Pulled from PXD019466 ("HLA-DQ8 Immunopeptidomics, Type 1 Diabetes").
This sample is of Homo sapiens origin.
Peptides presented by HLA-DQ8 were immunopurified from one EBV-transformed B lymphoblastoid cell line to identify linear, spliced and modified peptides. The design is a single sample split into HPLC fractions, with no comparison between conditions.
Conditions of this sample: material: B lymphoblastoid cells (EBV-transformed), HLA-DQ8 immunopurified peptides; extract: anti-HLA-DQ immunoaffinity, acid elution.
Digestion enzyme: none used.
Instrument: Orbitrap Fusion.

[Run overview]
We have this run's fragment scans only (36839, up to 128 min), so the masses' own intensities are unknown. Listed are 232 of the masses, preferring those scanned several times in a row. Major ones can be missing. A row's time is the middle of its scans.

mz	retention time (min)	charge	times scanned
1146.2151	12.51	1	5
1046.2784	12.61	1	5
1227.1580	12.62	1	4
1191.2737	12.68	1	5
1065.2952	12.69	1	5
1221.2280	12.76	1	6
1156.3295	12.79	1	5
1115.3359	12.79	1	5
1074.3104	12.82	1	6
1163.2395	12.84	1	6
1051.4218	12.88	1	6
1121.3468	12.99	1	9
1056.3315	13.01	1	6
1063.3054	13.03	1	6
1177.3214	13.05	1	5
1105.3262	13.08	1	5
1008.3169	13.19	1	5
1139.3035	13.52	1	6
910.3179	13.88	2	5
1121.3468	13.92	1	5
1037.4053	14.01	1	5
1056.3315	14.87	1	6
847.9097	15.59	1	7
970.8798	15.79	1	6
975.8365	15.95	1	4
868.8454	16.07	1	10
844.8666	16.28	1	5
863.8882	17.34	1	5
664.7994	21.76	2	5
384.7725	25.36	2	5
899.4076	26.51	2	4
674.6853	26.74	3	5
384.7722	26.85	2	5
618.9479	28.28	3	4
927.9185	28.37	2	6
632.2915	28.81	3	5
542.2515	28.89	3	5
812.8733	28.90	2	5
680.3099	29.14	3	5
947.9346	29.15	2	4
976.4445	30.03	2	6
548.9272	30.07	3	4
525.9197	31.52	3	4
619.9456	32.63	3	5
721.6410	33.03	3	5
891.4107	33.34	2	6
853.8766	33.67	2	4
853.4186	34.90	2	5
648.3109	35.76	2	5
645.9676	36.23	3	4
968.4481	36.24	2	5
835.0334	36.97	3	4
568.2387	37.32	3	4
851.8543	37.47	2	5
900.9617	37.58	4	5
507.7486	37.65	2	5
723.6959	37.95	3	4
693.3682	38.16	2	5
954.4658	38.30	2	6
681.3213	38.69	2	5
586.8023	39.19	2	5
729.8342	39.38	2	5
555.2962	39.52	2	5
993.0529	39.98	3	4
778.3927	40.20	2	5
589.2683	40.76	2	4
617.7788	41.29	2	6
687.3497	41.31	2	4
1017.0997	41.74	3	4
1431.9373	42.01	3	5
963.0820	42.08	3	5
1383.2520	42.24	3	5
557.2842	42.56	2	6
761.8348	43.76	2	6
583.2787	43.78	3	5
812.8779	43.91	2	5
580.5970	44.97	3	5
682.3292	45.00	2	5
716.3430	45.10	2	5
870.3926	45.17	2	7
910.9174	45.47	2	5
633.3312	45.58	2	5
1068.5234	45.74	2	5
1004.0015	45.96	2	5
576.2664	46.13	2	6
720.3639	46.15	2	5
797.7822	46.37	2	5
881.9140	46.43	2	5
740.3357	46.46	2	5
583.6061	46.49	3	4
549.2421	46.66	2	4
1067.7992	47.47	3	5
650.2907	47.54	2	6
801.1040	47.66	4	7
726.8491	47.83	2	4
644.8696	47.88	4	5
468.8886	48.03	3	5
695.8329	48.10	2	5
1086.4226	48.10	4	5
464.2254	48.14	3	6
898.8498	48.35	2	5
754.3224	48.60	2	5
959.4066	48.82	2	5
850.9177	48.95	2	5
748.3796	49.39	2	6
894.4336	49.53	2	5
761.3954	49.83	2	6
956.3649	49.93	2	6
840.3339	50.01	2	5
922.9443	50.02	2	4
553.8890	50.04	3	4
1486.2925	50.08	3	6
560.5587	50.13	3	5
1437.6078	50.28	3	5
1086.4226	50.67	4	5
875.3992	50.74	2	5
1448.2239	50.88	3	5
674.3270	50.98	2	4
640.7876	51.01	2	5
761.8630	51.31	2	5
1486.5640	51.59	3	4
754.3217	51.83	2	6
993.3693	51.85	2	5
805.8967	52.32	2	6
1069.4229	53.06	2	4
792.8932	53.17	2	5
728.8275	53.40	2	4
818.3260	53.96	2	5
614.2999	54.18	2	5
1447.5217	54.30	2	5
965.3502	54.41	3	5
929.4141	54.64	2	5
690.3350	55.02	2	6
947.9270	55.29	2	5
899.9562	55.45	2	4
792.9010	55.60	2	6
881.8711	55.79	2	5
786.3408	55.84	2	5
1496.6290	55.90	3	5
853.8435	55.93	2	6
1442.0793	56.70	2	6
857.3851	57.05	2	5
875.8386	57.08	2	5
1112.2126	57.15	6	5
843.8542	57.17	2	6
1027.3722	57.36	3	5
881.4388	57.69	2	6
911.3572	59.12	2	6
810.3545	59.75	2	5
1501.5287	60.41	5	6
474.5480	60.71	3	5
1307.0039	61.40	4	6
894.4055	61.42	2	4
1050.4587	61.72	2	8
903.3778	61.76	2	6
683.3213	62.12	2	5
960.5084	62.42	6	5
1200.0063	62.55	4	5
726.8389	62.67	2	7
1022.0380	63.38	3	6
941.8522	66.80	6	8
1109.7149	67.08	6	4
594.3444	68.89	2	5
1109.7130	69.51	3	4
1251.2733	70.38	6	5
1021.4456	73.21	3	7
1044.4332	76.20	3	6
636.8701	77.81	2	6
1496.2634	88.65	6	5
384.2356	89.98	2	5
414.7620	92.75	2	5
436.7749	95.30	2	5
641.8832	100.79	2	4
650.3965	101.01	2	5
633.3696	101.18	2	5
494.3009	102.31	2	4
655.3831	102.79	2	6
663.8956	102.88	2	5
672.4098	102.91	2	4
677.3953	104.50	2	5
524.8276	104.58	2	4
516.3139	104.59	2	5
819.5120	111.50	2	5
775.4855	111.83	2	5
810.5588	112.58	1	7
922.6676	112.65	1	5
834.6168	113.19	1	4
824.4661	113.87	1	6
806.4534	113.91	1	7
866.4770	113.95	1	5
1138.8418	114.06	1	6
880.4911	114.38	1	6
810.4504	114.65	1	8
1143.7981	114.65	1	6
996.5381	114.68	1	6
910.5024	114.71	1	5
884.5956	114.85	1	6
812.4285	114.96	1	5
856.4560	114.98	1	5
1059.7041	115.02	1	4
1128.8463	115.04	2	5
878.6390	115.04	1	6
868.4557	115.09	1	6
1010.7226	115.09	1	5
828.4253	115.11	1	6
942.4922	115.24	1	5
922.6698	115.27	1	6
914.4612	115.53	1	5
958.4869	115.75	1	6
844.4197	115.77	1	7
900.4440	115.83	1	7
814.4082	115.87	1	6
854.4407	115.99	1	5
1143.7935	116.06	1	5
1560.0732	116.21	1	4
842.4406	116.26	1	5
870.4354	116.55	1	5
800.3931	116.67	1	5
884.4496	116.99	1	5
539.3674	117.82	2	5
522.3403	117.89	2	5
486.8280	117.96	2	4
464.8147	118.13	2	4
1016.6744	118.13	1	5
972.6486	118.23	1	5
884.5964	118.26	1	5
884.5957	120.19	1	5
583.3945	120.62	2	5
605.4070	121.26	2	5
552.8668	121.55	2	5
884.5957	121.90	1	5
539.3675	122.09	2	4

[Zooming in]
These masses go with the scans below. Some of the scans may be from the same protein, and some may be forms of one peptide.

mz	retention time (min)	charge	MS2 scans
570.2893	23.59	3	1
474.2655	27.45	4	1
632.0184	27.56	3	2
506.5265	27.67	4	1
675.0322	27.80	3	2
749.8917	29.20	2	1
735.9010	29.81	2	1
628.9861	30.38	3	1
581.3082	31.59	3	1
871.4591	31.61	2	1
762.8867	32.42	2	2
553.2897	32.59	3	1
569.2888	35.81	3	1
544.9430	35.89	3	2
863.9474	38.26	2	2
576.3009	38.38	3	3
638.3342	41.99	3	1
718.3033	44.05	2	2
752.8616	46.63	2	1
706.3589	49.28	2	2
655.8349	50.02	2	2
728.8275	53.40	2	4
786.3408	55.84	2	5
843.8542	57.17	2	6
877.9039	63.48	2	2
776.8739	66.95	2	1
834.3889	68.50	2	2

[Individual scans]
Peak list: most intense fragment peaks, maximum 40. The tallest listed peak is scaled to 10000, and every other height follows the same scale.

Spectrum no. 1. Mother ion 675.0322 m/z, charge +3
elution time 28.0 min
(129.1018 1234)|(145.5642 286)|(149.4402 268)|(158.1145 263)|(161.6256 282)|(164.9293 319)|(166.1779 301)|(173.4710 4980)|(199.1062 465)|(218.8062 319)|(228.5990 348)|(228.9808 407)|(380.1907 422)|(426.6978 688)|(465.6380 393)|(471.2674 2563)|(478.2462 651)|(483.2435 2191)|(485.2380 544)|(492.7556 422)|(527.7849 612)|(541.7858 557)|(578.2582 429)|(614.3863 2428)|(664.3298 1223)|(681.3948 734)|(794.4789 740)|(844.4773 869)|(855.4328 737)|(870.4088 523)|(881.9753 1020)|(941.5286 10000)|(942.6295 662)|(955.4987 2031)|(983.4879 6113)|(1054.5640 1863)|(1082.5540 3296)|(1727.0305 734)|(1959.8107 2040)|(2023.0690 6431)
Labelled peaks: 614.3863 = y5, 844.4773 = y7, 941.5286 = y8, 471.2674 = y8²⁺, 955.4987 = y18²⁺, 855.4328 = b9, 983.4879 = b10, 1082.5540 = b11, 541.7858 = b11²⁺, 881.9753 = b17²⁺, 483.2435 = b10-H2O²⁺, 1054.5640 = a11, 2023.0690 = precursor, 199.1062 = int(PT), 681.3948 = int(PTEPKK)
Possible peptides:
- IPERAGSGSQVPTEPKKLE | probable
Source protein: Syndecan-4 (SDC4, P31431)

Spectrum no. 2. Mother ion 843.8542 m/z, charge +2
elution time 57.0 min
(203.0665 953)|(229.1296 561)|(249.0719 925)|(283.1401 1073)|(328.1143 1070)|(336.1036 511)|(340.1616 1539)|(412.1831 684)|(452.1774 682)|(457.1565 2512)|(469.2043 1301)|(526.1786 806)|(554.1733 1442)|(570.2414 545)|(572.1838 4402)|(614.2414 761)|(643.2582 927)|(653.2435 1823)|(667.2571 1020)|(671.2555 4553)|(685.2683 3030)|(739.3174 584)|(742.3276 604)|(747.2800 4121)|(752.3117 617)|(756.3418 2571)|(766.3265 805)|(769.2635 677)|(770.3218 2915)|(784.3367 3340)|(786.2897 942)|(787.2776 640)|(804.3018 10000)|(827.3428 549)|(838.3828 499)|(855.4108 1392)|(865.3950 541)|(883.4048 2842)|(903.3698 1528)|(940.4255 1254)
Labelled peaks: 249.0719 = y2, 336.1036 = y3, 747.2800 = y7, 804.3018 = y8, 903.3698 = y9, 570.2414 = b5, 685.2683 = b6, 784.3367 = b7, 883.4048 = b8, 940.4255 = b9, 786.2897 = y8-H2O, 787.2776 = y8-NH3, 667.2571 = b6-H2O, 766.3265 = b7-H2O, 865.3950 = b8-H2O, 756.3418 = a7, 855.4108 = a8, 203.0665 = int(SD), 283.1401 = int(PGQ), 328.1143 = int(PDD), 340.1616 = int(GPGQ), 412.1831 = int(PGQE), 457.1565 = int(PDDE), 572.1838 = int(PDDED), 614.2414 = int(PGQESD), 671.2555 = int(PDDEDV)
Possible peptides:
- LPDDEDVVGPGQESDD | probable
Source protein: Syndecan-4 (SDC4, P31431)

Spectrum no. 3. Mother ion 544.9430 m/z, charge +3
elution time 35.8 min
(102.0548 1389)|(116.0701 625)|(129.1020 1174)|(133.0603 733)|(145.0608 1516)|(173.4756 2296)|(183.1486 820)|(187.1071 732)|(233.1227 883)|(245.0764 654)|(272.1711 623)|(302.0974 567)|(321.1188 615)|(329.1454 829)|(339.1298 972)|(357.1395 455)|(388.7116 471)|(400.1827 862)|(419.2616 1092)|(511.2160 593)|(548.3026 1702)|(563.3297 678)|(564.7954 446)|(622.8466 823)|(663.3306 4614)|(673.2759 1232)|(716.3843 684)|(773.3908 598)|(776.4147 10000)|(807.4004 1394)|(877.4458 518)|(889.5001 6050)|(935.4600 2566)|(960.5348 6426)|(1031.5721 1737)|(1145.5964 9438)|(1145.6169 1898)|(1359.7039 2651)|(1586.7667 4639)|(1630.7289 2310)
Labelled peaks: 419.2616 = y4, 548.3026 = y5, 663.3306 = y6, 776.4147 = y7, 388.7116 = y7²⁺, 889.5001 = y8, 960.5348 = y9, 1031.5721 = y10, 1145.6169 = y11, 622.8466 = y12²⁺, 1359.7039 = y13, 773.3908 = y15²⁺, 145.0608 = b2, 673.2759 = b7, 129.1020 = y1-H2O, 564.7954 = y11-NH3²⁺, 245.0764 = int(ED), 302.0974 = int(GED), 329.1454 = int(DVN), 400.1827 = int(DVNA), 102.0548 = immonium E
Possible peptides:
- SGEDVNAAILDESGKK | confident
Source protein: Protein disulfide-isomerase A4 (PDIA4, P13667)

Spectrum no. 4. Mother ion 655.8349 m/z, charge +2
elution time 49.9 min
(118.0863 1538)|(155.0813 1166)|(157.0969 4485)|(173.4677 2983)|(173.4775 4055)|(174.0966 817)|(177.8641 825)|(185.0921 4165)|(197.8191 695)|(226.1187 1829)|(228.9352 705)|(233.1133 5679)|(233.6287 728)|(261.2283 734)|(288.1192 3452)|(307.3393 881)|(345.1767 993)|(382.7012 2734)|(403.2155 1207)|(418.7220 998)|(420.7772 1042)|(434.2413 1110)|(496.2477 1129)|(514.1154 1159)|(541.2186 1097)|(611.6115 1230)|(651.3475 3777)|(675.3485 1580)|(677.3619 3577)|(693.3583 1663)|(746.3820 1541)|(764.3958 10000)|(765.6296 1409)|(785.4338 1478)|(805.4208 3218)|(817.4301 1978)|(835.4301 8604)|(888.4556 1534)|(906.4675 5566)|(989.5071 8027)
Labelled peaks: 118.0863 = y1, 233.1133 = y2, 185.0921 = b2, 693.3583 = b8, 764.3958 = b9, 835.4301 = b10, 906.4675 = b11, 675.3485 = b8-H2O, 746.3820 = b9-H2O, 888.4556 = b11-H2O, 989.5071 = b12-H2O, 157.0969 = a2, 288.1192 = int(TAD), 434.2413 = int(PPPAA)
Possible peptides:
- SPPPAATAAAATADV | confident
Source protein: Signal transducing adapter molecule 1 (STAM, Q92783)

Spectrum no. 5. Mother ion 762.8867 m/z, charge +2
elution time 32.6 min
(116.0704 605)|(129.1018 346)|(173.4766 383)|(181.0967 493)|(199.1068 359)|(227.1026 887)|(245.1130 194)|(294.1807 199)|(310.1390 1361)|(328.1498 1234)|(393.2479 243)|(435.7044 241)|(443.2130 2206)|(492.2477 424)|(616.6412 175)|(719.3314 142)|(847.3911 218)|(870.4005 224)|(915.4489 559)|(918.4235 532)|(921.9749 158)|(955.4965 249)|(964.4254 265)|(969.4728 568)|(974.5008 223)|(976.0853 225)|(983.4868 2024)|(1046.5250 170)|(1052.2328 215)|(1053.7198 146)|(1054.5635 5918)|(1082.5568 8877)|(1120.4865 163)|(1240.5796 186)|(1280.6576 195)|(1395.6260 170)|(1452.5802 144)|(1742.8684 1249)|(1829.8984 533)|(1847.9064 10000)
Compared with scan 1, this peptide measures about 498.32 Da lighter. Recurring here: scan 1's b10 and b11. Moved by the same mass: scan 1's y5 to 116.0704 (y1 here), y8 to 443.2130 (y4 here).
Labelled peaks: 116.0704 = y1, 245.1130 = y2, 443.2130 = y4, 983.4868 = b10, 492.2477 = b10²⁺, 1082.5568 = b11, 1280.6576 = b13, 227.1026 = y2-H2O, 328.1498 = y3-H2O, 955.4965 = a10, 1054.5635 = a11
Possible peptides:
- IPERAGSGSQVPTEP | probable
Source protein: Syndecan-4 (SDC4, P31431)

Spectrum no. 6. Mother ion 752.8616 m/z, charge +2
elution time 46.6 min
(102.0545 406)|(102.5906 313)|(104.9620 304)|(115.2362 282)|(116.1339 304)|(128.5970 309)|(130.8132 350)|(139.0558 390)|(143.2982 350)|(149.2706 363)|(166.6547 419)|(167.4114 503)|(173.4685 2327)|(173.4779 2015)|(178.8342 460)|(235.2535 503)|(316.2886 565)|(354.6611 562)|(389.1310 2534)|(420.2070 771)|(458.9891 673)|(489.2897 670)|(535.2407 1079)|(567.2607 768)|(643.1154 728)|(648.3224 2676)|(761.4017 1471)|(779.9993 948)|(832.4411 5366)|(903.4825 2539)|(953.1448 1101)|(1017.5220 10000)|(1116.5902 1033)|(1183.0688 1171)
Against scan 3, this peptide measures about 128.10 Da lighter. Shifted by that mass: that scan's y5 to 420.2070 (y4 here), y6 to 535.2407 (y5 here), y7 to 648.3224 (y6 here), y8 to 761.4017 (y7 here), y9 to 832.4411 (y8 here).
Labelled peaks: 420.2070 = y4, 535.2407 = y5, 648.3224 = y6, 761.4017 = y7, 832.4411 = y8, 903.4825 = y9, 1017.5220 = y10, 1116.5902 = y11, 389.1310 = b4, 102.0545 = immonium E
Possible peptides:
- SGEDVNAAILDESGK | confident
Source protein: Protein disulfide-isomerase A4 (PDIA4, P13667)

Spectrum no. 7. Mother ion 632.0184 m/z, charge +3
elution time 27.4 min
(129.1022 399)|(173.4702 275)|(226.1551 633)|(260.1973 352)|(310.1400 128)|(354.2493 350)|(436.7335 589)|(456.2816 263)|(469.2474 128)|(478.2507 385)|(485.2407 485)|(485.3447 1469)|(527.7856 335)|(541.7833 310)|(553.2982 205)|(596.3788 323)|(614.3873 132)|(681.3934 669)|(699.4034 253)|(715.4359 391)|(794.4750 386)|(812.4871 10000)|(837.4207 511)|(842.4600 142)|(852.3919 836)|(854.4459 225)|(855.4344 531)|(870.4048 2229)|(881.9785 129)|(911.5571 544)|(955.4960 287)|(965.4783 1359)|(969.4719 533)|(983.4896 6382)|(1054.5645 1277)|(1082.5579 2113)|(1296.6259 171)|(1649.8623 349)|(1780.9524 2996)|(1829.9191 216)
Compared with scan 1, the neutral mass is about 129.04 Da lighter. Recurring here: scan 1's b9, b10, b11, b11²⁺ and b17²⁺. Moved by the same mass: scan 1's y5 to 485.3447 (y4 here), y7 to 715.4359 (y6 here), y8 to 812.4871 (y7 here).
Labelled peaks: 260.1973 = y2, 485.3447 = y4, 614.3873 = y5, 715.4359 = y6, 812.4871 = y7, 911.5571 = y8, 456.2816 = y8²⁺, 842.4600 = y16²⁺, 1780.9524 = y17, 855.4344 = b9, 983.4896 = b10, 1082.5579 = b11, 541.7833 = b11²⁺, 881.9785 = b17²⁺, 596.3788 = y5-H2O, 794.4750 = y7-H2O, 837.4207 = b9-H2O, 965.4783 = b10-H2O, 955.4960 = a10, 1054.5645 = a11, 226.1551 = int(PK), 354.2493 = int(PKK), 553.2982 = int(PTEPK), 681.3934 = int(PTEPKK)
Possible peptides:
- IPERAGSGSQVPTEPKKL | confident
Source protein: Syndecan-4 (SDC4, P31431)

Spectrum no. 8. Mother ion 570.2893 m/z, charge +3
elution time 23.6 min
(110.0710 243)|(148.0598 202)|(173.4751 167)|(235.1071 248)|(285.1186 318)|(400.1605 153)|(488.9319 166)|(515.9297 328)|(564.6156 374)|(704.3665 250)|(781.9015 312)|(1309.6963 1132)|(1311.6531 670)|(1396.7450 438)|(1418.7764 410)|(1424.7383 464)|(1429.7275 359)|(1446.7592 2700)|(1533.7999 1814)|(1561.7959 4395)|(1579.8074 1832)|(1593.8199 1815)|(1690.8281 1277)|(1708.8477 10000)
Labelled peaks: 148.0598 = y1, 285.1186 = y2, 1309.6963 = y11, 1446.7592 = y12, 1593.8199 = y13, 400.1605 = b3, 1311.6531 = b11, 1424.7383 = b12, 1561.7959 = b13, 1429.7275 = y12-NH3, 235.1071 = a2, 1396.7450 = a12, 1533.7999 = a13, 564.6156 = precursor-NH3³⁺, 1708.8477 = precursor, 110.0710 = immonium H
Possible peptides:
- DFHAERAAREKIHE | probable
Source protein: Optineurin (OPTN, Q96CV9)

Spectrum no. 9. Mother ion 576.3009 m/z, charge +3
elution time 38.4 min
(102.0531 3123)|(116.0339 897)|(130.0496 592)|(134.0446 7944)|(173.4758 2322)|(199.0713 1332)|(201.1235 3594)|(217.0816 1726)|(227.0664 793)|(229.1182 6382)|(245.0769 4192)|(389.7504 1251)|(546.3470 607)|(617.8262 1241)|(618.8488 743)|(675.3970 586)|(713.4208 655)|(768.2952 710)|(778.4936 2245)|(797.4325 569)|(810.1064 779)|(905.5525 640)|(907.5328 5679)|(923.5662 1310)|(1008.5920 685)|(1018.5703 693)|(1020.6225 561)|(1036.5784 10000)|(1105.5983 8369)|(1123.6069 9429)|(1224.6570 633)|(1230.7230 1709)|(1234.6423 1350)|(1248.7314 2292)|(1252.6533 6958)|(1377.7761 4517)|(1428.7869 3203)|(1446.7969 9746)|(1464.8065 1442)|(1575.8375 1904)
Labelled peaks: 134.0446 = y1, 229.1182 = b2, 923.5662 = b8, 1020.6225 = b9, 1248.7314 = b11, 1377.7761 = b12, 1464.8065 = b13, 797.4325 = b14²⁺, 116.0339 = y1-H2O, 245.0769 = y2-H2O, 905.5525 = b8-H2O, 1230.7230 = b11-H2O, 1446.7969 = b13-H2O, 1575.8375 = b14-H2O, 102.0531 = a1, 201.1235 = a2, 199.0713 = int(ES-H2O), 217.0816 = int(ES)
Possible peptides:
- EVIPKRISPVEESED | confident
Source protein: Syndecan-4 (SDC4, P31431)

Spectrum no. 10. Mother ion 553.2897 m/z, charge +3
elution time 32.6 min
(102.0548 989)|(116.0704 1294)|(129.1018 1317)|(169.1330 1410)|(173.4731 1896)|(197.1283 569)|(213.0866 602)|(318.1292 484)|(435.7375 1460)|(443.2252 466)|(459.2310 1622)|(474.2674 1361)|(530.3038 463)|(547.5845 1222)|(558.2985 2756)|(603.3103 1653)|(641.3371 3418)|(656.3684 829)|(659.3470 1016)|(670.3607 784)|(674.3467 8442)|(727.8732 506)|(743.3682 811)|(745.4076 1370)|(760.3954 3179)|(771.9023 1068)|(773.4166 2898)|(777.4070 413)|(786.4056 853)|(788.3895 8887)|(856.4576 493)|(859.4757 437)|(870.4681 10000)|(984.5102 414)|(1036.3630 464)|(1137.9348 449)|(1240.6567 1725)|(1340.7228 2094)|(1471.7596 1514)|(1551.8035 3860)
Labelled peaks: 474.2674 = y4, 603.3103 = y5, 674.3467 = y6, 773.4166 = y7, 870.4681 = y8, 435.7375 = y8²⁺, 459.2310 = b5, 558.2985 = b6, 659.3470 = b7, 788.3895 = b8, 443.2252 = b9²⁺, 984.5102 = b10, 641.3371 = b7-H2O, 530.3038 = a6, 760.3954 = a8, 169.1330 = int(PV-CO), 197.1283 = int(PV), 102.0548 = immonium E
Possible peptides:
- RSGASVTEPVAEERGL | confident
Source protein: Tumor necrosis factor receptor superfamily member 8 (TNFRSF8, P28908)

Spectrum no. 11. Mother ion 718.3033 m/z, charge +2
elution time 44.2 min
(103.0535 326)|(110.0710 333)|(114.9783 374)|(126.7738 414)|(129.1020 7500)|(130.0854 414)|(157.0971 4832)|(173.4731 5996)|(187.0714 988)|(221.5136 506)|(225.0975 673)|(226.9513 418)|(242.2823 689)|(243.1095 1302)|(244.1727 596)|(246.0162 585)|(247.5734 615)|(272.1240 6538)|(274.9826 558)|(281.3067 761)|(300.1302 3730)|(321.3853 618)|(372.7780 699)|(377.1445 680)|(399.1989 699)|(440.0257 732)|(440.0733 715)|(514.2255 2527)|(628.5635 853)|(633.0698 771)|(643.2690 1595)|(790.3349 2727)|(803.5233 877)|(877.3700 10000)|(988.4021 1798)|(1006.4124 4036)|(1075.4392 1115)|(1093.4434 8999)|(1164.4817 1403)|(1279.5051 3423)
Labelled peaks: 243.1095 = y2, 300.1302 = y3, 399.1989 = y4, 514.2255 = y5, 643.2690 = y6, 790.3349 = y7, 877.3700 = y8, 1006.4124 = y9, 1093.4434 = y10, 1164.4817 = y11, 1279.5051 = y12, 157.0971 = b2, 272.1240 = b3, 225.0975 = y2-H2O, 988.4021 = y9-H2O, 1075.4392 = y10-H2O, 129.1020 = a2, 187.0714 = int(DA), 110.0710 = immonium H
Possible peptides:
- GVDASESFEDVGHS | confident
Source protein: Cytochrome b5 type B (CYB5B, O43169)

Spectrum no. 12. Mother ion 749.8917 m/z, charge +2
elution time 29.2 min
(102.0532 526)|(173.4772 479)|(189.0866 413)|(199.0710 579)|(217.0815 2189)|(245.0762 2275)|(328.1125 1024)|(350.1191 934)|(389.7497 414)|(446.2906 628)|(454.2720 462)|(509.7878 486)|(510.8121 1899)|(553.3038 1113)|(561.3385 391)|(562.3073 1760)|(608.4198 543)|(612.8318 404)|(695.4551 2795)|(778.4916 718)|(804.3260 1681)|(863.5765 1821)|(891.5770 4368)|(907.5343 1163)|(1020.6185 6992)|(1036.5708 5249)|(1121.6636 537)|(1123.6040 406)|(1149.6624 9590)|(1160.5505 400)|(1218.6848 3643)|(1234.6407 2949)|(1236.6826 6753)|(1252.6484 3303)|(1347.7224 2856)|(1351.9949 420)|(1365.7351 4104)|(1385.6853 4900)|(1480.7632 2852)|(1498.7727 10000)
Against scan 9, the neutral mass is about 228.11 Da lighter. Moved by the same mass: scan 9's b8 to 695.4551 (b6 here), b11 to 1020.6185 (b9 here), b12 to 1149.6624 (b10 here), b13 to 1236.6826 (b11 here).
Labelled peaks: 350.1191 = y3, 804.3260 = y7, 1160.5505 = y10, 1385.6853 = y12, 608.4198 = b5, 695.4551 = b6, 891.5770 = b8, 446.2906 = b8²⁺, 1020.6185 = b9, 510.8121 = b9²⁺, 1149.6624 = b10, 1236.6826 = b11, 1365.7351 = b12, 245.0762 = y2-H2O, 1218.6848 = b11-H2O, 1347.7224 = b12-H2O, 863.5765 = a8, 1121.6636 = a10, 1498.7727 = precursor, 189.0866 = int(ES-CO), 199.0710 = int(ES-H2O), 217.0815 = int(ES), 102.0532 = immonium E
Possible peptides:
- IPKRISPVEESED | confident
Source protein: Syndecan-4 (SDC4, P31431)

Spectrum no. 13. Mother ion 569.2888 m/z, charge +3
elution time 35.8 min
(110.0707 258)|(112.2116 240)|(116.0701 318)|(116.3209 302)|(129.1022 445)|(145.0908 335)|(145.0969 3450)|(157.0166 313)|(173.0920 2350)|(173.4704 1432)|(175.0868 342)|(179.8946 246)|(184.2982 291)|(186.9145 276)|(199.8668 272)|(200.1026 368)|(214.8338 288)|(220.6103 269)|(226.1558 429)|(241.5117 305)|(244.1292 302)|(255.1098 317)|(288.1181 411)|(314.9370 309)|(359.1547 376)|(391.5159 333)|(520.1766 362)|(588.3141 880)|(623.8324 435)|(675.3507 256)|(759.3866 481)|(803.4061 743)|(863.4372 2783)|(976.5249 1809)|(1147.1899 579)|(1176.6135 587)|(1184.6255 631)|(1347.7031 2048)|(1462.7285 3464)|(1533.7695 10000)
Labelled peaks: 116.0701 = y1, 863.4372 = y8, 173.0920 = b2, 244.1292 = b3, 1462.7285 = b15, 1533.7695 = b16, 145.0969 = a2, 288.1181 = int(TAD), 359.1547 = int(ATAD)
Possible peptides:
- ATAAAATADVTLYQNAGP | likely
Source protein: Signal transducing adapter molecule 1 (STAM, Q92783), if the peptide is right

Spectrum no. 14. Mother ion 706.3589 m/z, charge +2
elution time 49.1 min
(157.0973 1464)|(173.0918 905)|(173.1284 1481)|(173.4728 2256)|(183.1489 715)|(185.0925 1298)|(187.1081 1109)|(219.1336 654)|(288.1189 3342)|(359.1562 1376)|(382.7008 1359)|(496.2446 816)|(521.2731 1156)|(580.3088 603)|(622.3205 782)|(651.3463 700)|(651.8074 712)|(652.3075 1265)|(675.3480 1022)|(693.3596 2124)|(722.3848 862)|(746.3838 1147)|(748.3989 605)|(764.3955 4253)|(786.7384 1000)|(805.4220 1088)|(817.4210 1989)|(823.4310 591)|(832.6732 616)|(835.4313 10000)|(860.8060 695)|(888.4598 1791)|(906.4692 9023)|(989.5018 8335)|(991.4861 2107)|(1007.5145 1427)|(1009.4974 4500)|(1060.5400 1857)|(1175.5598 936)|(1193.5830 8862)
Against scan 4, this peptide measures about 101.05 Da heavier. Recurring here: that scan's b2, b8, b9, b10 and b11. Shifted by that mass: scan 4's y1 to 219.1336 (y2 here).
Labelled peaks: 219.1336 = y2, 185.0925 = b2, 521.2731 = b6, 622.3205 = b7, 693.3596 = b8, 764.3955 = b9, 835.4313 = b10, 906.4692 = b11, 1007.5145 = b12, 1193.5830 = b14, 675.3480 = b8-H2O, 746.3838 = b9-H2O, 817.4210 = b10-H2O, 888.4598 = b11-H2O, 989.5018 = b12-H2O, 1060.5400 = b13-H2O, 157.0973 = a2, 173.0918 = int(AT), 288.1189 = int(TAD), 359.1562 = int(ATAD)
Possible peptides:
- SPPPAATAAAATADVT | confident
Source protein: Signal transducing adapter molecule 1 (STAM, Q92783)

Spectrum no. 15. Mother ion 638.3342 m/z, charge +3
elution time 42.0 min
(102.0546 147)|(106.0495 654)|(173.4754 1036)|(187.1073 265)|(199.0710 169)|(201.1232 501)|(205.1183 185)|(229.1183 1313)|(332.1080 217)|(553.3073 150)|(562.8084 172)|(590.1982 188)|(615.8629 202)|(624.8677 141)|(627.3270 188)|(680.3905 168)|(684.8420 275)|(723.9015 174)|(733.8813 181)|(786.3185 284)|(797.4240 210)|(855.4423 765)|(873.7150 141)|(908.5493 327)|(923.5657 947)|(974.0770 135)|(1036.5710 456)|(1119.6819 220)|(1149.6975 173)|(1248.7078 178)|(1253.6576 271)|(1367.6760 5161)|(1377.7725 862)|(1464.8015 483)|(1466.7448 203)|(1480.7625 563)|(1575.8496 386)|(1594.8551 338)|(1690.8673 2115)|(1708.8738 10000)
Relative to scan 9, the neutral mass is about 186.10 Da heavier. Shared peaks include that scan's b2, b8, b12, b13 and b14²⁺.
Labelled peaks: 106.0495 = y1, 205.1183 = y2, 229.1183 = b2, 923.5657 = b8, 1119.6819 = b10, 624.8677 = b11²⁺, 1377.7725 = b12, 1464.8015 = b13, 797.4240 = b14²⁺, 1708.8738 = b15, 187.1073 = y2-H2O, 615.8629 = b11-H2O²⁺, 680.3905 = b12-H2O²⁺, 723.9015 = b13-H2O²⁺, 1690.8673 = b15-H2O, 102.0546 = a1, 201.1232 = a2, 332.1080 = int(SED)
Possible peptides:
- EVIPKRISPVEESEDVS | confident
Source protein: Syndecan-4 (SDC4, P31431)

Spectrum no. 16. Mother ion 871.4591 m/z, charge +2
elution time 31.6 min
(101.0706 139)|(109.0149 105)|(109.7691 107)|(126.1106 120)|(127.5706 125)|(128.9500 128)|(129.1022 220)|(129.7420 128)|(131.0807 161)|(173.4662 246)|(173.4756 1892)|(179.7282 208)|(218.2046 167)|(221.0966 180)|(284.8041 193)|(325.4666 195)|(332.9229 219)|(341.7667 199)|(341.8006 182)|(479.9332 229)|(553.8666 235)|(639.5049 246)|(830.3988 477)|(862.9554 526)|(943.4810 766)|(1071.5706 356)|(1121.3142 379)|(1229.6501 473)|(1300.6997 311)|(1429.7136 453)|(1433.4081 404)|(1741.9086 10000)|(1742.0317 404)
Labelled peaks: 830.3988 = y8, 943.4810 = y9, 1071.5706 = y10, 1229.6501 = y12, 1300.6997 = y13, 1429.7136 = y14, 862.9554 = precursor-NH3²⁺, 1741.9086 = precursor, 101.0706 = immonium Q
Possible peptides:
- LAQEAASKLTRAPDSPS | probable
Source protein: Tumor necrosis factor receptor superfamily member 8 (TNFRSF8, P28908)

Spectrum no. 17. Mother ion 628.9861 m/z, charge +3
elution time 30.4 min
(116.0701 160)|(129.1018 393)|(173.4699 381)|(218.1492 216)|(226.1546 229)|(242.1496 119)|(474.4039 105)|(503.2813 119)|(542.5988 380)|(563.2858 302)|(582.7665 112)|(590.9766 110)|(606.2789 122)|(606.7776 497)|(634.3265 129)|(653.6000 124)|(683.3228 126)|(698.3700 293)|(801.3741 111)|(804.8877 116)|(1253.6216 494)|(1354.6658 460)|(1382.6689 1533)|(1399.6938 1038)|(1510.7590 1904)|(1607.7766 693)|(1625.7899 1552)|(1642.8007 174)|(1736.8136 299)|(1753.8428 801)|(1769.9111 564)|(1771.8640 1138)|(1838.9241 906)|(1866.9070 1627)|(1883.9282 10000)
Labelled peaks: 503.2813 = y4, 1769.9111 = y15, 563.2858 = b10²⁺, 1253.6216 = b11, 1382.6689 = b12, 1510.7590 = b13, 1625.7899 = b14, 1753.8428 = b15, 242.1496 = y2-H2O, 683.3228 = b12-NH3²⁺, 1607.7766 = b14-H2O, 804.8877 = b14-NH3²⁺, 1736.8136 = b15-NH3, 1354.6658 = a12
Possible peptides:
- DSRLPRAEAEQEKDQL | probable
Source protein: Optineurin (OPTN, Q96CV9)

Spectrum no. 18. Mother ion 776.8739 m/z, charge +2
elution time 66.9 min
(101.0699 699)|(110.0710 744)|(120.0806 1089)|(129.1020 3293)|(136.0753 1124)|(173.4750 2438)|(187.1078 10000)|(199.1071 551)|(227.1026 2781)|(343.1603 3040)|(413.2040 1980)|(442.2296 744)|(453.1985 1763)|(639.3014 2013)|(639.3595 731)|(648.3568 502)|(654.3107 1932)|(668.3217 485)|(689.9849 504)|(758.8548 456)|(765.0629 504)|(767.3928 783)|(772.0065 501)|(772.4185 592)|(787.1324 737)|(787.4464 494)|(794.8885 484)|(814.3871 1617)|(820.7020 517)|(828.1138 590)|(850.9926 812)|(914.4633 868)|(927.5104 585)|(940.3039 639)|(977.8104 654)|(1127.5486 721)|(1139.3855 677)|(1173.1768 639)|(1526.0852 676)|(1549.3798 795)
Labelled peaks: 187.1078 = y2, 413.2040 = y4, 639.3014 = y6, 343.1603 = b3, 442.2296 = b4, 654.3107 = b6-H2O, 767.3928 = b7-H2O, 199.1071 = int(EP-CO), 227.1026 = int(EP), 453.1985 = int(EPEP), 101.0699 = immonium Q
Possible peptides:
- DVQVETIEPEPEPA | probable
Source protein: Signal transducing adapter molecule 1 (STAM, Q92783)

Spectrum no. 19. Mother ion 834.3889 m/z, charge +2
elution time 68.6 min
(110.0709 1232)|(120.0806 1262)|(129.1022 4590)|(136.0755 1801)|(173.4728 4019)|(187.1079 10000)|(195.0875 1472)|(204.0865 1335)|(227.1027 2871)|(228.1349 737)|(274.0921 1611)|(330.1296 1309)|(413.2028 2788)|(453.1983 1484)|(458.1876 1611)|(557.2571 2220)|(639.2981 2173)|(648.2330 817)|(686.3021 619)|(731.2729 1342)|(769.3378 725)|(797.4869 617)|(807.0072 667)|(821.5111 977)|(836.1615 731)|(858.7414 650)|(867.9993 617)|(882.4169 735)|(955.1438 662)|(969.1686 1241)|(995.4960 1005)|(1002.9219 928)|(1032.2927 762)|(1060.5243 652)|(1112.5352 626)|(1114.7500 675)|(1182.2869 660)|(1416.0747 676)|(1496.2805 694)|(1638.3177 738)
Relative to scan 18, this peptide measures about 115.03 Da heavier. Recurring here: that scan's y2, y4 and y6. Shifted by that mass: scan 18's b3 to 458.1876 (b4 here), b4 to 557.2571 (b5 here).
Labelled peaks: 187.1079 = y2, 413.2028 = y4, 639.2981 = y6, 330.1296 = b3, 458.1876 = b4, 557.2571 = b5, 686.3021 = b6, 769.3378 = b7-H2O, 882.4169 = b8-H2O, 453.1983 = int(EPEP)
Possible peptides:
- DDVQVETIEPEPEPA | confident
Source protein: Signal transducing adapter molecule 1 (STAM, Q92783)

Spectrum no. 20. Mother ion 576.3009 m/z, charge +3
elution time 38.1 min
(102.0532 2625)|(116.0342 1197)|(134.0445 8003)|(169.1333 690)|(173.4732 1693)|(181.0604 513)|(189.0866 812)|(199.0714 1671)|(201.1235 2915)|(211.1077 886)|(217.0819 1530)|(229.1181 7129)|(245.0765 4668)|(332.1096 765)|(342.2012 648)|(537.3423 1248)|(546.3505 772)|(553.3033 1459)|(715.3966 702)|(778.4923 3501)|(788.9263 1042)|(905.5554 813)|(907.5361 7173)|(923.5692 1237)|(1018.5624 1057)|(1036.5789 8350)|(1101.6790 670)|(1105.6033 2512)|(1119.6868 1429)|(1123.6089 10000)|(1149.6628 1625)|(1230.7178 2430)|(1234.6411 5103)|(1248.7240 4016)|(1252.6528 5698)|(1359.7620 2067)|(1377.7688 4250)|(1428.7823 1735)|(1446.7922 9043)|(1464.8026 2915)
The same precursor as scan 9 and at about the same time. Shared peaks include that scan's b2, b8, b11, b12, b13 and y1.
Labelled peaks: 134.0445 = y1, 229.1181 = b2, 342.2012 = b3, 923.5692 = b8, 1119.6868 = b10, 1248.7240 = b11, 1377.7688 = b12, 1464.8026 = b13, 116.0342 = y1-H2O, 245.0765 = y2-H2O, 332.1096 = y3-H2O, 211.1077 = b2-H2O, 905.5554 = b8-H2O, 1101.6790 = b10-H2O, 1230.7178 = b11-H2O, 1359.7620 = b12-H2O, 1446.7922 = b13-H2O, 102.0532 = a1, 201.1235 = a2, 189.0866 = int(ES-CO), 199.0714 = int(ES-H2O), 217.0819 = int(ES)
Possible peptides:
- EVIPKRISPVEESED | confident
Source protein: Syndecan-4 (SDC4, P31431)

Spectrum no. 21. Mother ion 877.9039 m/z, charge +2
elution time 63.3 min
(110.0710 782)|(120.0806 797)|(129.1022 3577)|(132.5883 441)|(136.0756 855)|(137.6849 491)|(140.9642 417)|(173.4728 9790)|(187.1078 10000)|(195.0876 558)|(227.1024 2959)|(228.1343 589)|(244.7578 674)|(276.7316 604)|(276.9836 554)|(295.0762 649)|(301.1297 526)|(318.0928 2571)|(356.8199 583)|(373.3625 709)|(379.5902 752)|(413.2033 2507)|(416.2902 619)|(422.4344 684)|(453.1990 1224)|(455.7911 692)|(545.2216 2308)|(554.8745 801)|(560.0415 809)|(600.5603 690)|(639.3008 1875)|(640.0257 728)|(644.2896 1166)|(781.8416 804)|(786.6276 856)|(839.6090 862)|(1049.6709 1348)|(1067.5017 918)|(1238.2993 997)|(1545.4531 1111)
Against scan 19, this peptide measures about 87.03 Da heavier. Recurring here: scan 19's y2, y4 and y6. Moved by the same mass: that scan's b4 to 545.2216 (b5 here), b5 to 644.2896 (b6 here).
Labelled peaks: 187.1078 = y2, 413.2033 = y4, 639.3008 = y6, 318.0928 = b3, 545.2216 = b5, 644.2896 = b6, 453.1990 = int(EPEP)
Possible peptides:
- SDDVQVETIEPEPEPA | probable
Source protein: Signal transducing adapter molecule 1 (STAM, Q92783)

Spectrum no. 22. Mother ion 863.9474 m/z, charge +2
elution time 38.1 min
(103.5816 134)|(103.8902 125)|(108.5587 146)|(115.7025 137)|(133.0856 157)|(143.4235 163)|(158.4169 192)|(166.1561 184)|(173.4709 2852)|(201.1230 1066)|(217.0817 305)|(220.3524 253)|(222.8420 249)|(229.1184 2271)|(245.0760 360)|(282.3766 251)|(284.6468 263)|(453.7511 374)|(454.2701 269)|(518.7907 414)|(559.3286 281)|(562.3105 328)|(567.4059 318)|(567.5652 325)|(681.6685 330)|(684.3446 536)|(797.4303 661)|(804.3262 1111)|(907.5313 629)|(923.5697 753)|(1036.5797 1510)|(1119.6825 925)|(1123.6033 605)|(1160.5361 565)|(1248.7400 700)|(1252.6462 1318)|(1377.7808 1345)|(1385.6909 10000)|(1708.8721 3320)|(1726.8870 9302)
Same neutral mass as scan 9, at another charge and at about the same time. The peaks in common include scan 9's b2, b8, b11, b12 and b14²⁺.
Labelled peaks: 804.3262 = y7, 1160.5361 = y10, 1385.6909 = y12, 229.1184 = b2, 923.5697 = b8, 1119.6825 = b10, 1248.7400 = b11, 1377.7808 = b12, 797.4303 = b14²⁺, 245.0760 = y2-H2O, 684.3446 = y12-H2O²⁺, 201.1230 = a2, 1726.8870 = precursor, 217.0817 = int(ES)
Possible peptides:
- EVIPKRISPVEESED | confident
Source protein: Syndecan-4 (SDC4, P31431)

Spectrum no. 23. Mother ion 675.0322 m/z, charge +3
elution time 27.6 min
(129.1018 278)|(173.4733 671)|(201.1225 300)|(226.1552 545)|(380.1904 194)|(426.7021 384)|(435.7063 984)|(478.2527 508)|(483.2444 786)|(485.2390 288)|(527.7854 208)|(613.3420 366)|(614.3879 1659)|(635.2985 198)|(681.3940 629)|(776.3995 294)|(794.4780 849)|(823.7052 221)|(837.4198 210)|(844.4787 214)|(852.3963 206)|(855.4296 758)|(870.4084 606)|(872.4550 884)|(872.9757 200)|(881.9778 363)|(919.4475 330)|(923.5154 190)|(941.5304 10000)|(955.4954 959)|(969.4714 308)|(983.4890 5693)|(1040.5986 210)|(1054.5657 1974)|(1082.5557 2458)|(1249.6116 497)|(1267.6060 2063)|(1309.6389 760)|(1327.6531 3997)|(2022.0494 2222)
The same precursor as scan 1 and at about the same time. The peaks in common include scan 1's b9, b10, b11, b17²⁺, y5, y7, y8 and y18²⁺.
Labelled peaks: 614.3879 = y5, 844.4787 = y7, 941.5304 = y8, 1040.5986 = y9, 955.4954 = y18²⁺, 855.4296 = b9, 983.4890 = b10, 1082.5557 = b11, 881.9778 = b17²⁺, 923.5154 = y8-H2O, 837.4198 = b9-H2O, 483.2444 = b10-H2O²⁺, 872.9757 = b17-H2O²⁺, 1054.5657 = a11, 226.1552 = int(PK), 681.3940 = int(PTEPKK)
Possible peptides:
- IPERAGSGSQVPTEPKKLE | probable
Source protein: Syndecan-4 (SDC4, P31431)

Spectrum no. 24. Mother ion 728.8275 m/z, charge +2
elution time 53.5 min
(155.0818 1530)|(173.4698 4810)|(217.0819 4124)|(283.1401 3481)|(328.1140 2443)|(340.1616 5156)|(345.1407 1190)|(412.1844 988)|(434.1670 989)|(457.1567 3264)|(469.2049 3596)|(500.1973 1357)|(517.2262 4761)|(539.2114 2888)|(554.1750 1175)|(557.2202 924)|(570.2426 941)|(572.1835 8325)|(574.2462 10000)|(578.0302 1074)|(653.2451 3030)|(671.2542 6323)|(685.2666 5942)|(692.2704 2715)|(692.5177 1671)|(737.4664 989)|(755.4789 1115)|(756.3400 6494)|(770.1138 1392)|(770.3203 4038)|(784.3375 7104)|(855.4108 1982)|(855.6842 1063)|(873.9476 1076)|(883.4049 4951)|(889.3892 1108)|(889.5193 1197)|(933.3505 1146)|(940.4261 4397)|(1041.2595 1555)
Against scan 2, the neutral mass is about 230.05 Da lighter. Recurring here: that scan's b5, b6, b7, b8 and b9. Moved by the same mass: that scan's y7 to 517.2262 (y5 here), y8 to 574.2462 (y6 here).
Labelled peaks: 517.2262 = y5, 574.2462 = y6, 570.2426 = b5, 685.2666 = b6, 784.3375 = b7, 883.4049 = b8, 940.4261 = b9, 217.0819 = y2-H2O, 345.1407 = y3-H2O, 500.1973 = y5-NH3, 557.2202 = y6-NH3, 756.3400 = a7, 855.4108 = a8, 283.1401 = int(PGQ), 328.1140 = int(PDD), 340.1616 = int(GPGQ), 412.1844 = int(PGQE), 457.1567 = int(PDDE), 572.1835 = int(PDDED), 671.2542 = int(PDDEDV)
Possible peptides:
- LPDDEDVVGPGQES | probable
Source protein: Syndecan-4 (SDC4, P31431)

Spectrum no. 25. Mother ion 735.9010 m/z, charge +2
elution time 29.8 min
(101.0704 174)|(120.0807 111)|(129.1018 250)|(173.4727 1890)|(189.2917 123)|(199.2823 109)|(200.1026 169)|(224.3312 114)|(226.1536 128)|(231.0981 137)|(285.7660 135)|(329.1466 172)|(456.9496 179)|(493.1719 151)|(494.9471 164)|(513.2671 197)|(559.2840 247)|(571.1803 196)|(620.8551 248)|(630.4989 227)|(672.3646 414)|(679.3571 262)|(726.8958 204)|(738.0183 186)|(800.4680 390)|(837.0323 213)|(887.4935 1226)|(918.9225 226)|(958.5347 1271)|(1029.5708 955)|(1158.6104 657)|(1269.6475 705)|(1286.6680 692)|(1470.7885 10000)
Compared with scan 16, this peptide measures about 271.12 Da lighter. Moved by the same mass: that scan's y8 to 559.2840 (y5 here), y9 to 672.3646 (y6 here), y10 to 800.4680 (y7 here), y12 to 958.5347 (y9 here), y13 to 1029.5708 (y10 here).
Labelled peaks: 231.0981 = y2, 559.2840 = y5, 672.3646 = y6, 800.4680 = y7, 887.4935 = y8, 958.5347 = y9, 1029.5708 = y10, 1158.6104 = y11, 1286.6680 = y12, 679.3571 = y13²⁺, 513.2671 = b5, 620.8551 = b12²⁺, 1269.6475 = y12-NH3, 726.8958 = precursor-H2O²⁺, 1470.7885 = precursor, 329.1466 = int(AQE), 101.0704 = immonium Q
Possible peptides:
- LAQEAASKLTRAPD | confident
Source protein: Tumor necrosis factor receptor superfamily member 8 (TNFRSF8, P28908)

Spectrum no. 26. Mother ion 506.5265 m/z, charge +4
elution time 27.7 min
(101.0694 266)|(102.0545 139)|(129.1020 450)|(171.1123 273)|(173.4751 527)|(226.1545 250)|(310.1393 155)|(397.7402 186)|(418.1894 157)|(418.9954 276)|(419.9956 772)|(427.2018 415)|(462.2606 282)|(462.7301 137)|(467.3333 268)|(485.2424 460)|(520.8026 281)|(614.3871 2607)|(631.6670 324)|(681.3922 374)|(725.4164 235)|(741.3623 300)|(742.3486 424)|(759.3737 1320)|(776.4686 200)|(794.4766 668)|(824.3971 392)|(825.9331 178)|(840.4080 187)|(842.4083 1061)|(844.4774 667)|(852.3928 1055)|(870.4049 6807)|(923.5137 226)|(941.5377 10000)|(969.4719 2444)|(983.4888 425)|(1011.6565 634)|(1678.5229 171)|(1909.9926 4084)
The same neutral mass as scan 1, in a different charge state and at about the same time. The peaks in common include scan 1's b10, y5, y7 and y8.
Labelled peaks: 614.3871 = y5, 844.4774 = y7, 941.5377 = y8, 520.8026 = y9²⁺, 1909.9926 = y18, 983.4888 = b10, 725.4164 = y6-H2O, 923.5137 = y8-H2O, 462.2606 = y8-H2O²⁺, 226.1545 = int(PK), 467.3333 = int(PKKL), 681.3922 = int(PTEPKK), 101.0694 = immonium Q, 102.0545 = immonium E
Possible peptides:
- IPERAGSGSQVPTEPKKLE | probable
Source protein: Syndecan-4 (SDC4, P31431)

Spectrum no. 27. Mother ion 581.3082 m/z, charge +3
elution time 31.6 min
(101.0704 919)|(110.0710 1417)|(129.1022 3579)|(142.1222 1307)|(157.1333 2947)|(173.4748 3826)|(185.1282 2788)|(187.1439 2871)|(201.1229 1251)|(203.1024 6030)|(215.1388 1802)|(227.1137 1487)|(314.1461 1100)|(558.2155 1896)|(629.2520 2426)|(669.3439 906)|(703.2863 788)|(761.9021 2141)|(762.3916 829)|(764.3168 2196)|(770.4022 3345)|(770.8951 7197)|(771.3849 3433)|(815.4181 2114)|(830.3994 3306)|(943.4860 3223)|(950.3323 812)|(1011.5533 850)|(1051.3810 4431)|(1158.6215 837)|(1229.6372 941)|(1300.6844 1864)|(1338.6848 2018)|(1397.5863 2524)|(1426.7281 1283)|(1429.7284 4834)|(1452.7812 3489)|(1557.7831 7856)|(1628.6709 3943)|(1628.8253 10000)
The same neutral mass as scan 16, at another charge and at about the same time. The peaks in common include scan 16's y8, y9, y12, y13 and y14.
Labelled peaks: 203.1024 = y2, 830.3994 = y8, 943.4860 = y9, 1158.6215 = y11, 1229.6372 = y12, 1300.6844 = y13, 1429.7284 = y14, 1557.7831 = y15, 1628.8253 = y16, 185.1282 = b2, 1452.7812 = b14, 770.4022 = b15²⁺, 761.9021 = b15-NH3²⁺, 157.1333 = a2, 187.1439 = int(LT-CO), 215.1388 = int(LT), 101.0704 = immonium Q
Possible peptides:
- LAQEAASKLTRAPDSPS | confident
Source protein: Tumor necrosis factor receptor superfamily member 8 (TNFRSF8, P28908)

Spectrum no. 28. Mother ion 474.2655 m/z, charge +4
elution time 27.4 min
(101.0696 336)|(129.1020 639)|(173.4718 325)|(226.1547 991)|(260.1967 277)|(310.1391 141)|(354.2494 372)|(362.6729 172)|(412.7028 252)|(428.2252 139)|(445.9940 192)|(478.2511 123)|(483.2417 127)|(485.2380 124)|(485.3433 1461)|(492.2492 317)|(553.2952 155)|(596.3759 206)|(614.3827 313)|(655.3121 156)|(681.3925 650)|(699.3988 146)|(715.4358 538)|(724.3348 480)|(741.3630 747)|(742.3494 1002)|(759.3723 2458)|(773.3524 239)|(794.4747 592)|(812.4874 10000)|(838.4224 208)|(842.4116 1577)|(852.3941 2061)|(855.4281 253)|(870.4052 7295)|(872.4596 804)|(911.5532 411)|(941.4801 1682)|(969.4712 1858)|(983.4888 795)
Same neutral mass as scan 7, at another charge and at about the same time. Shared peaks include scan 7's b9, b10, y2, y4, y5, y6, y7 and y8.
Labelled peaks: 260.1967 = y2, 485.3433 = y4, 614.3827 = y5, 715.4358 = y6, 812.4874 = y7, 911.5532 = y8, 445.9940 = y17⁴⁺, 855.4281 = b9, 428.2252 = b9²⁺, 983.4888 = b10, 492.2492 = b10²⁺, 596.3759 = y5-H2O, 794.4747 = y7-H2O, 483.2417 = b10-H2O²⁺, 354.2494 = int(PKK), 553.2952 = int(PTEPK), 681.3925 = int(PTEPKK), 101.0696 = immonium Q
Possible peptides:
- IPERAGSGSQVPTEPKKL | probable
Source protein: Syndecan-4 (SDC4, P31431)

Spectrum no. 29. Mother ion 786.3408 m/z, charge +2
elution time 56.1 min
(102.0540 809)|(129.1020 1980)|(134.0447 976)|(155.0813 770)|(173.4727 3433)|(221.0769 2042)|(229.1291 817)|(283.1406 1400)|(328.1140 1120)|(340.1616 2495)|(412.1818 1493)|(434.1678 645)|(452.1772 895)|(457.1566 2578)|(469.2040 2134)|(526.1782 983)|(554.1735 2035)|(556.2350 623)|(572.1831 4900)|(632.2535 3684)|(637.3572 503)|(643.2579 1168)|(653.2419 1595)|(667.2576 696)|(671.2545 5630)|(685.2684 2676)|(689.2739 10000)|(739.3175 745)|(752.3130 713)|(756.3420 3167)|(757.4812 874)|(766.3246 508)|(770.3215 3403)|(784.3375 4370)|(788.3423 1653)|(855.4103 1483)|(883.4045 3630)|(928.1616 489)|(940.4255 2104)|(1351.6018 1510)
Relative to scan 24, the neutral mass is about 115.03 Da heavier. Recurring here: scan 24's b6, b7, b8 and b9. Moved by the same mass: that scan's y5 to 632.2535 (y6 here), y6 to 689.2739 (y7 here).
Labelled peaks: 134.0447 = y1, 221.0769 = y2, 632.2535 = y6, 689.2739 = y7, 788.3423 = y8, 685.2684 = b6, 784.3375 = b7, 883.4045 = b8, 940.4255 = b9, 1351.6018 = b13, 667.2576 = b6-H2O, 766.3246 = b7-H2O, 756.3420 = a7, 855.4103 = a8, 155.0813 = int(GP), 283.1406 = int(PGQ), 328.1140 = int(PDD), 340.1616 = int(GPGQ), 412.1818 = int(PGQE), 457.1566 = int(PDDE), 572.1831 = int(PDDED), 671.2545 = int(PDDEDV), 102.0540 = immonium E
Possible peptides:
- LPDDEDVVGPGQESD | probable
Source protein: Syndecan-4 (SDC4, P31431)

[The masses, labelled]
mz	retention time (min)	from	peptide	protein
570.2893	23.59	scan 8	DFHAERAAREKIHE	OPTN
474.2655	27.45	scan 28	IPERAGSGSQVPTEPKKL	SDC4
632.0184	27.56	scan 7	IPERAGSGSQVPTEPKKL	SDC4
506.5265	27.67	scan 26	IPERAGSGSQVPTEPKKLE	SDC4
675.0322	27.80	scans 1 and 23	IPERAGSGSQVPTEPKKLE	SDC4
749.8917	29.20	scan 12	IPKRISPVEESED	SDC4
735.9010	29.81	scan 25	LAQEAASKLTRAPD	TNFRSF8
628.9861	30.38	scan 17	DSRLPRAEAEQEKDQL	OPTN
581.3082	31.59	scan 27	LAQEAASKLTRAPDSPS	TNFRSF8
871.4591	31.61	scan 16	LAQEAASKLTRAPDSPS	TNFRSF8
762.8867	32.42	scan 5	IPERAGSGSQVPTEP	SDC4
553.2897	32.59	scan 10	RSGASVTEPVAEERGL	TNFRSF8
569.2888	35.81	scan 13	ATAAAATADVTLYQNAGP (uncertain)	STAM, if the peptide is right
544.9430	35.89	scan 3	SGEDVNAAILDESGKK	PDIA4
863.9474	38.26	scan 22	EVIPKRISPVEESED	SDC4
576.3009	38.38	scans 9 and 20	EVIPKRISPVEESED	SDC4
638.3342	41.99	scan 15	EVIPKRISPVEESEDVS	SDC4
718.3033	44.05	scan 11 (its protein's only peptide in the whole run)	GVDASESFEDVGHS	CYB5B (rests on one peptide)
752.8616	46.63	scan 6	SGEDVNAAILDESGK	PDIA4
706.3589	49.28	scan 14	SPPPAATAAAATADVT	STAM
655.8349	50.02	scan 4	SPPPAATAAAATADV	STAM
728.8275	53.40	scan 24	LPDDEDVVGPGQES	SDC4
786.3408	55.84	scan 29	LPDDEDVVGPGQESD	SDC4
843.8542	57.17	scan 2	LPDDEDVVGPGQESDD	SDC4
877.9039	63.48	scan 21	SDDVQVETIEPEPEPA	STAM
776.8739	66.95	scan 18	DVQVETIEPEPEPA	STAM
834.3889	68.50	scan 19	DDVQVETIEPEPEPA	STAM

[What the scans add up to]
- Scans 1, 2, 5, 7, 9, 12, 15, 20, 22, 23, 24, 26, 28 and 29: 9 peptides of Syndecan-4 (SDC4, P31431). These scans cover residues 42-57, 89-107 and 110-126 of its 198 residues.
- Scans 3 and 6: 2 peptides of Protein disulfide-isomerase A4 (PDIA4, P13667). These scans cover residues 470-485 of its 645 residues.
- Scans 4, 14, 18, 19 and 21: 5 peptides of Signal transducing adapter molecule 1 (STAM, Q92783). These scans cover residues 285-300 and 481-496 of its 540 residues. Scan 13 may belong here too.
- Scans 8 and 17: 2 peptides of Optineurin (OPTN, Q96CV9). These scans cover residues 128-143 and 474-487 of its 577 residues.
- Scans 10, 16, 25 and 27: 3 peptides of Tumor necrosis factor receptor superfamily member 8 (TNFRSF8, P28908). These scans cover residues 200-216 and 448-463 of its 595 residues.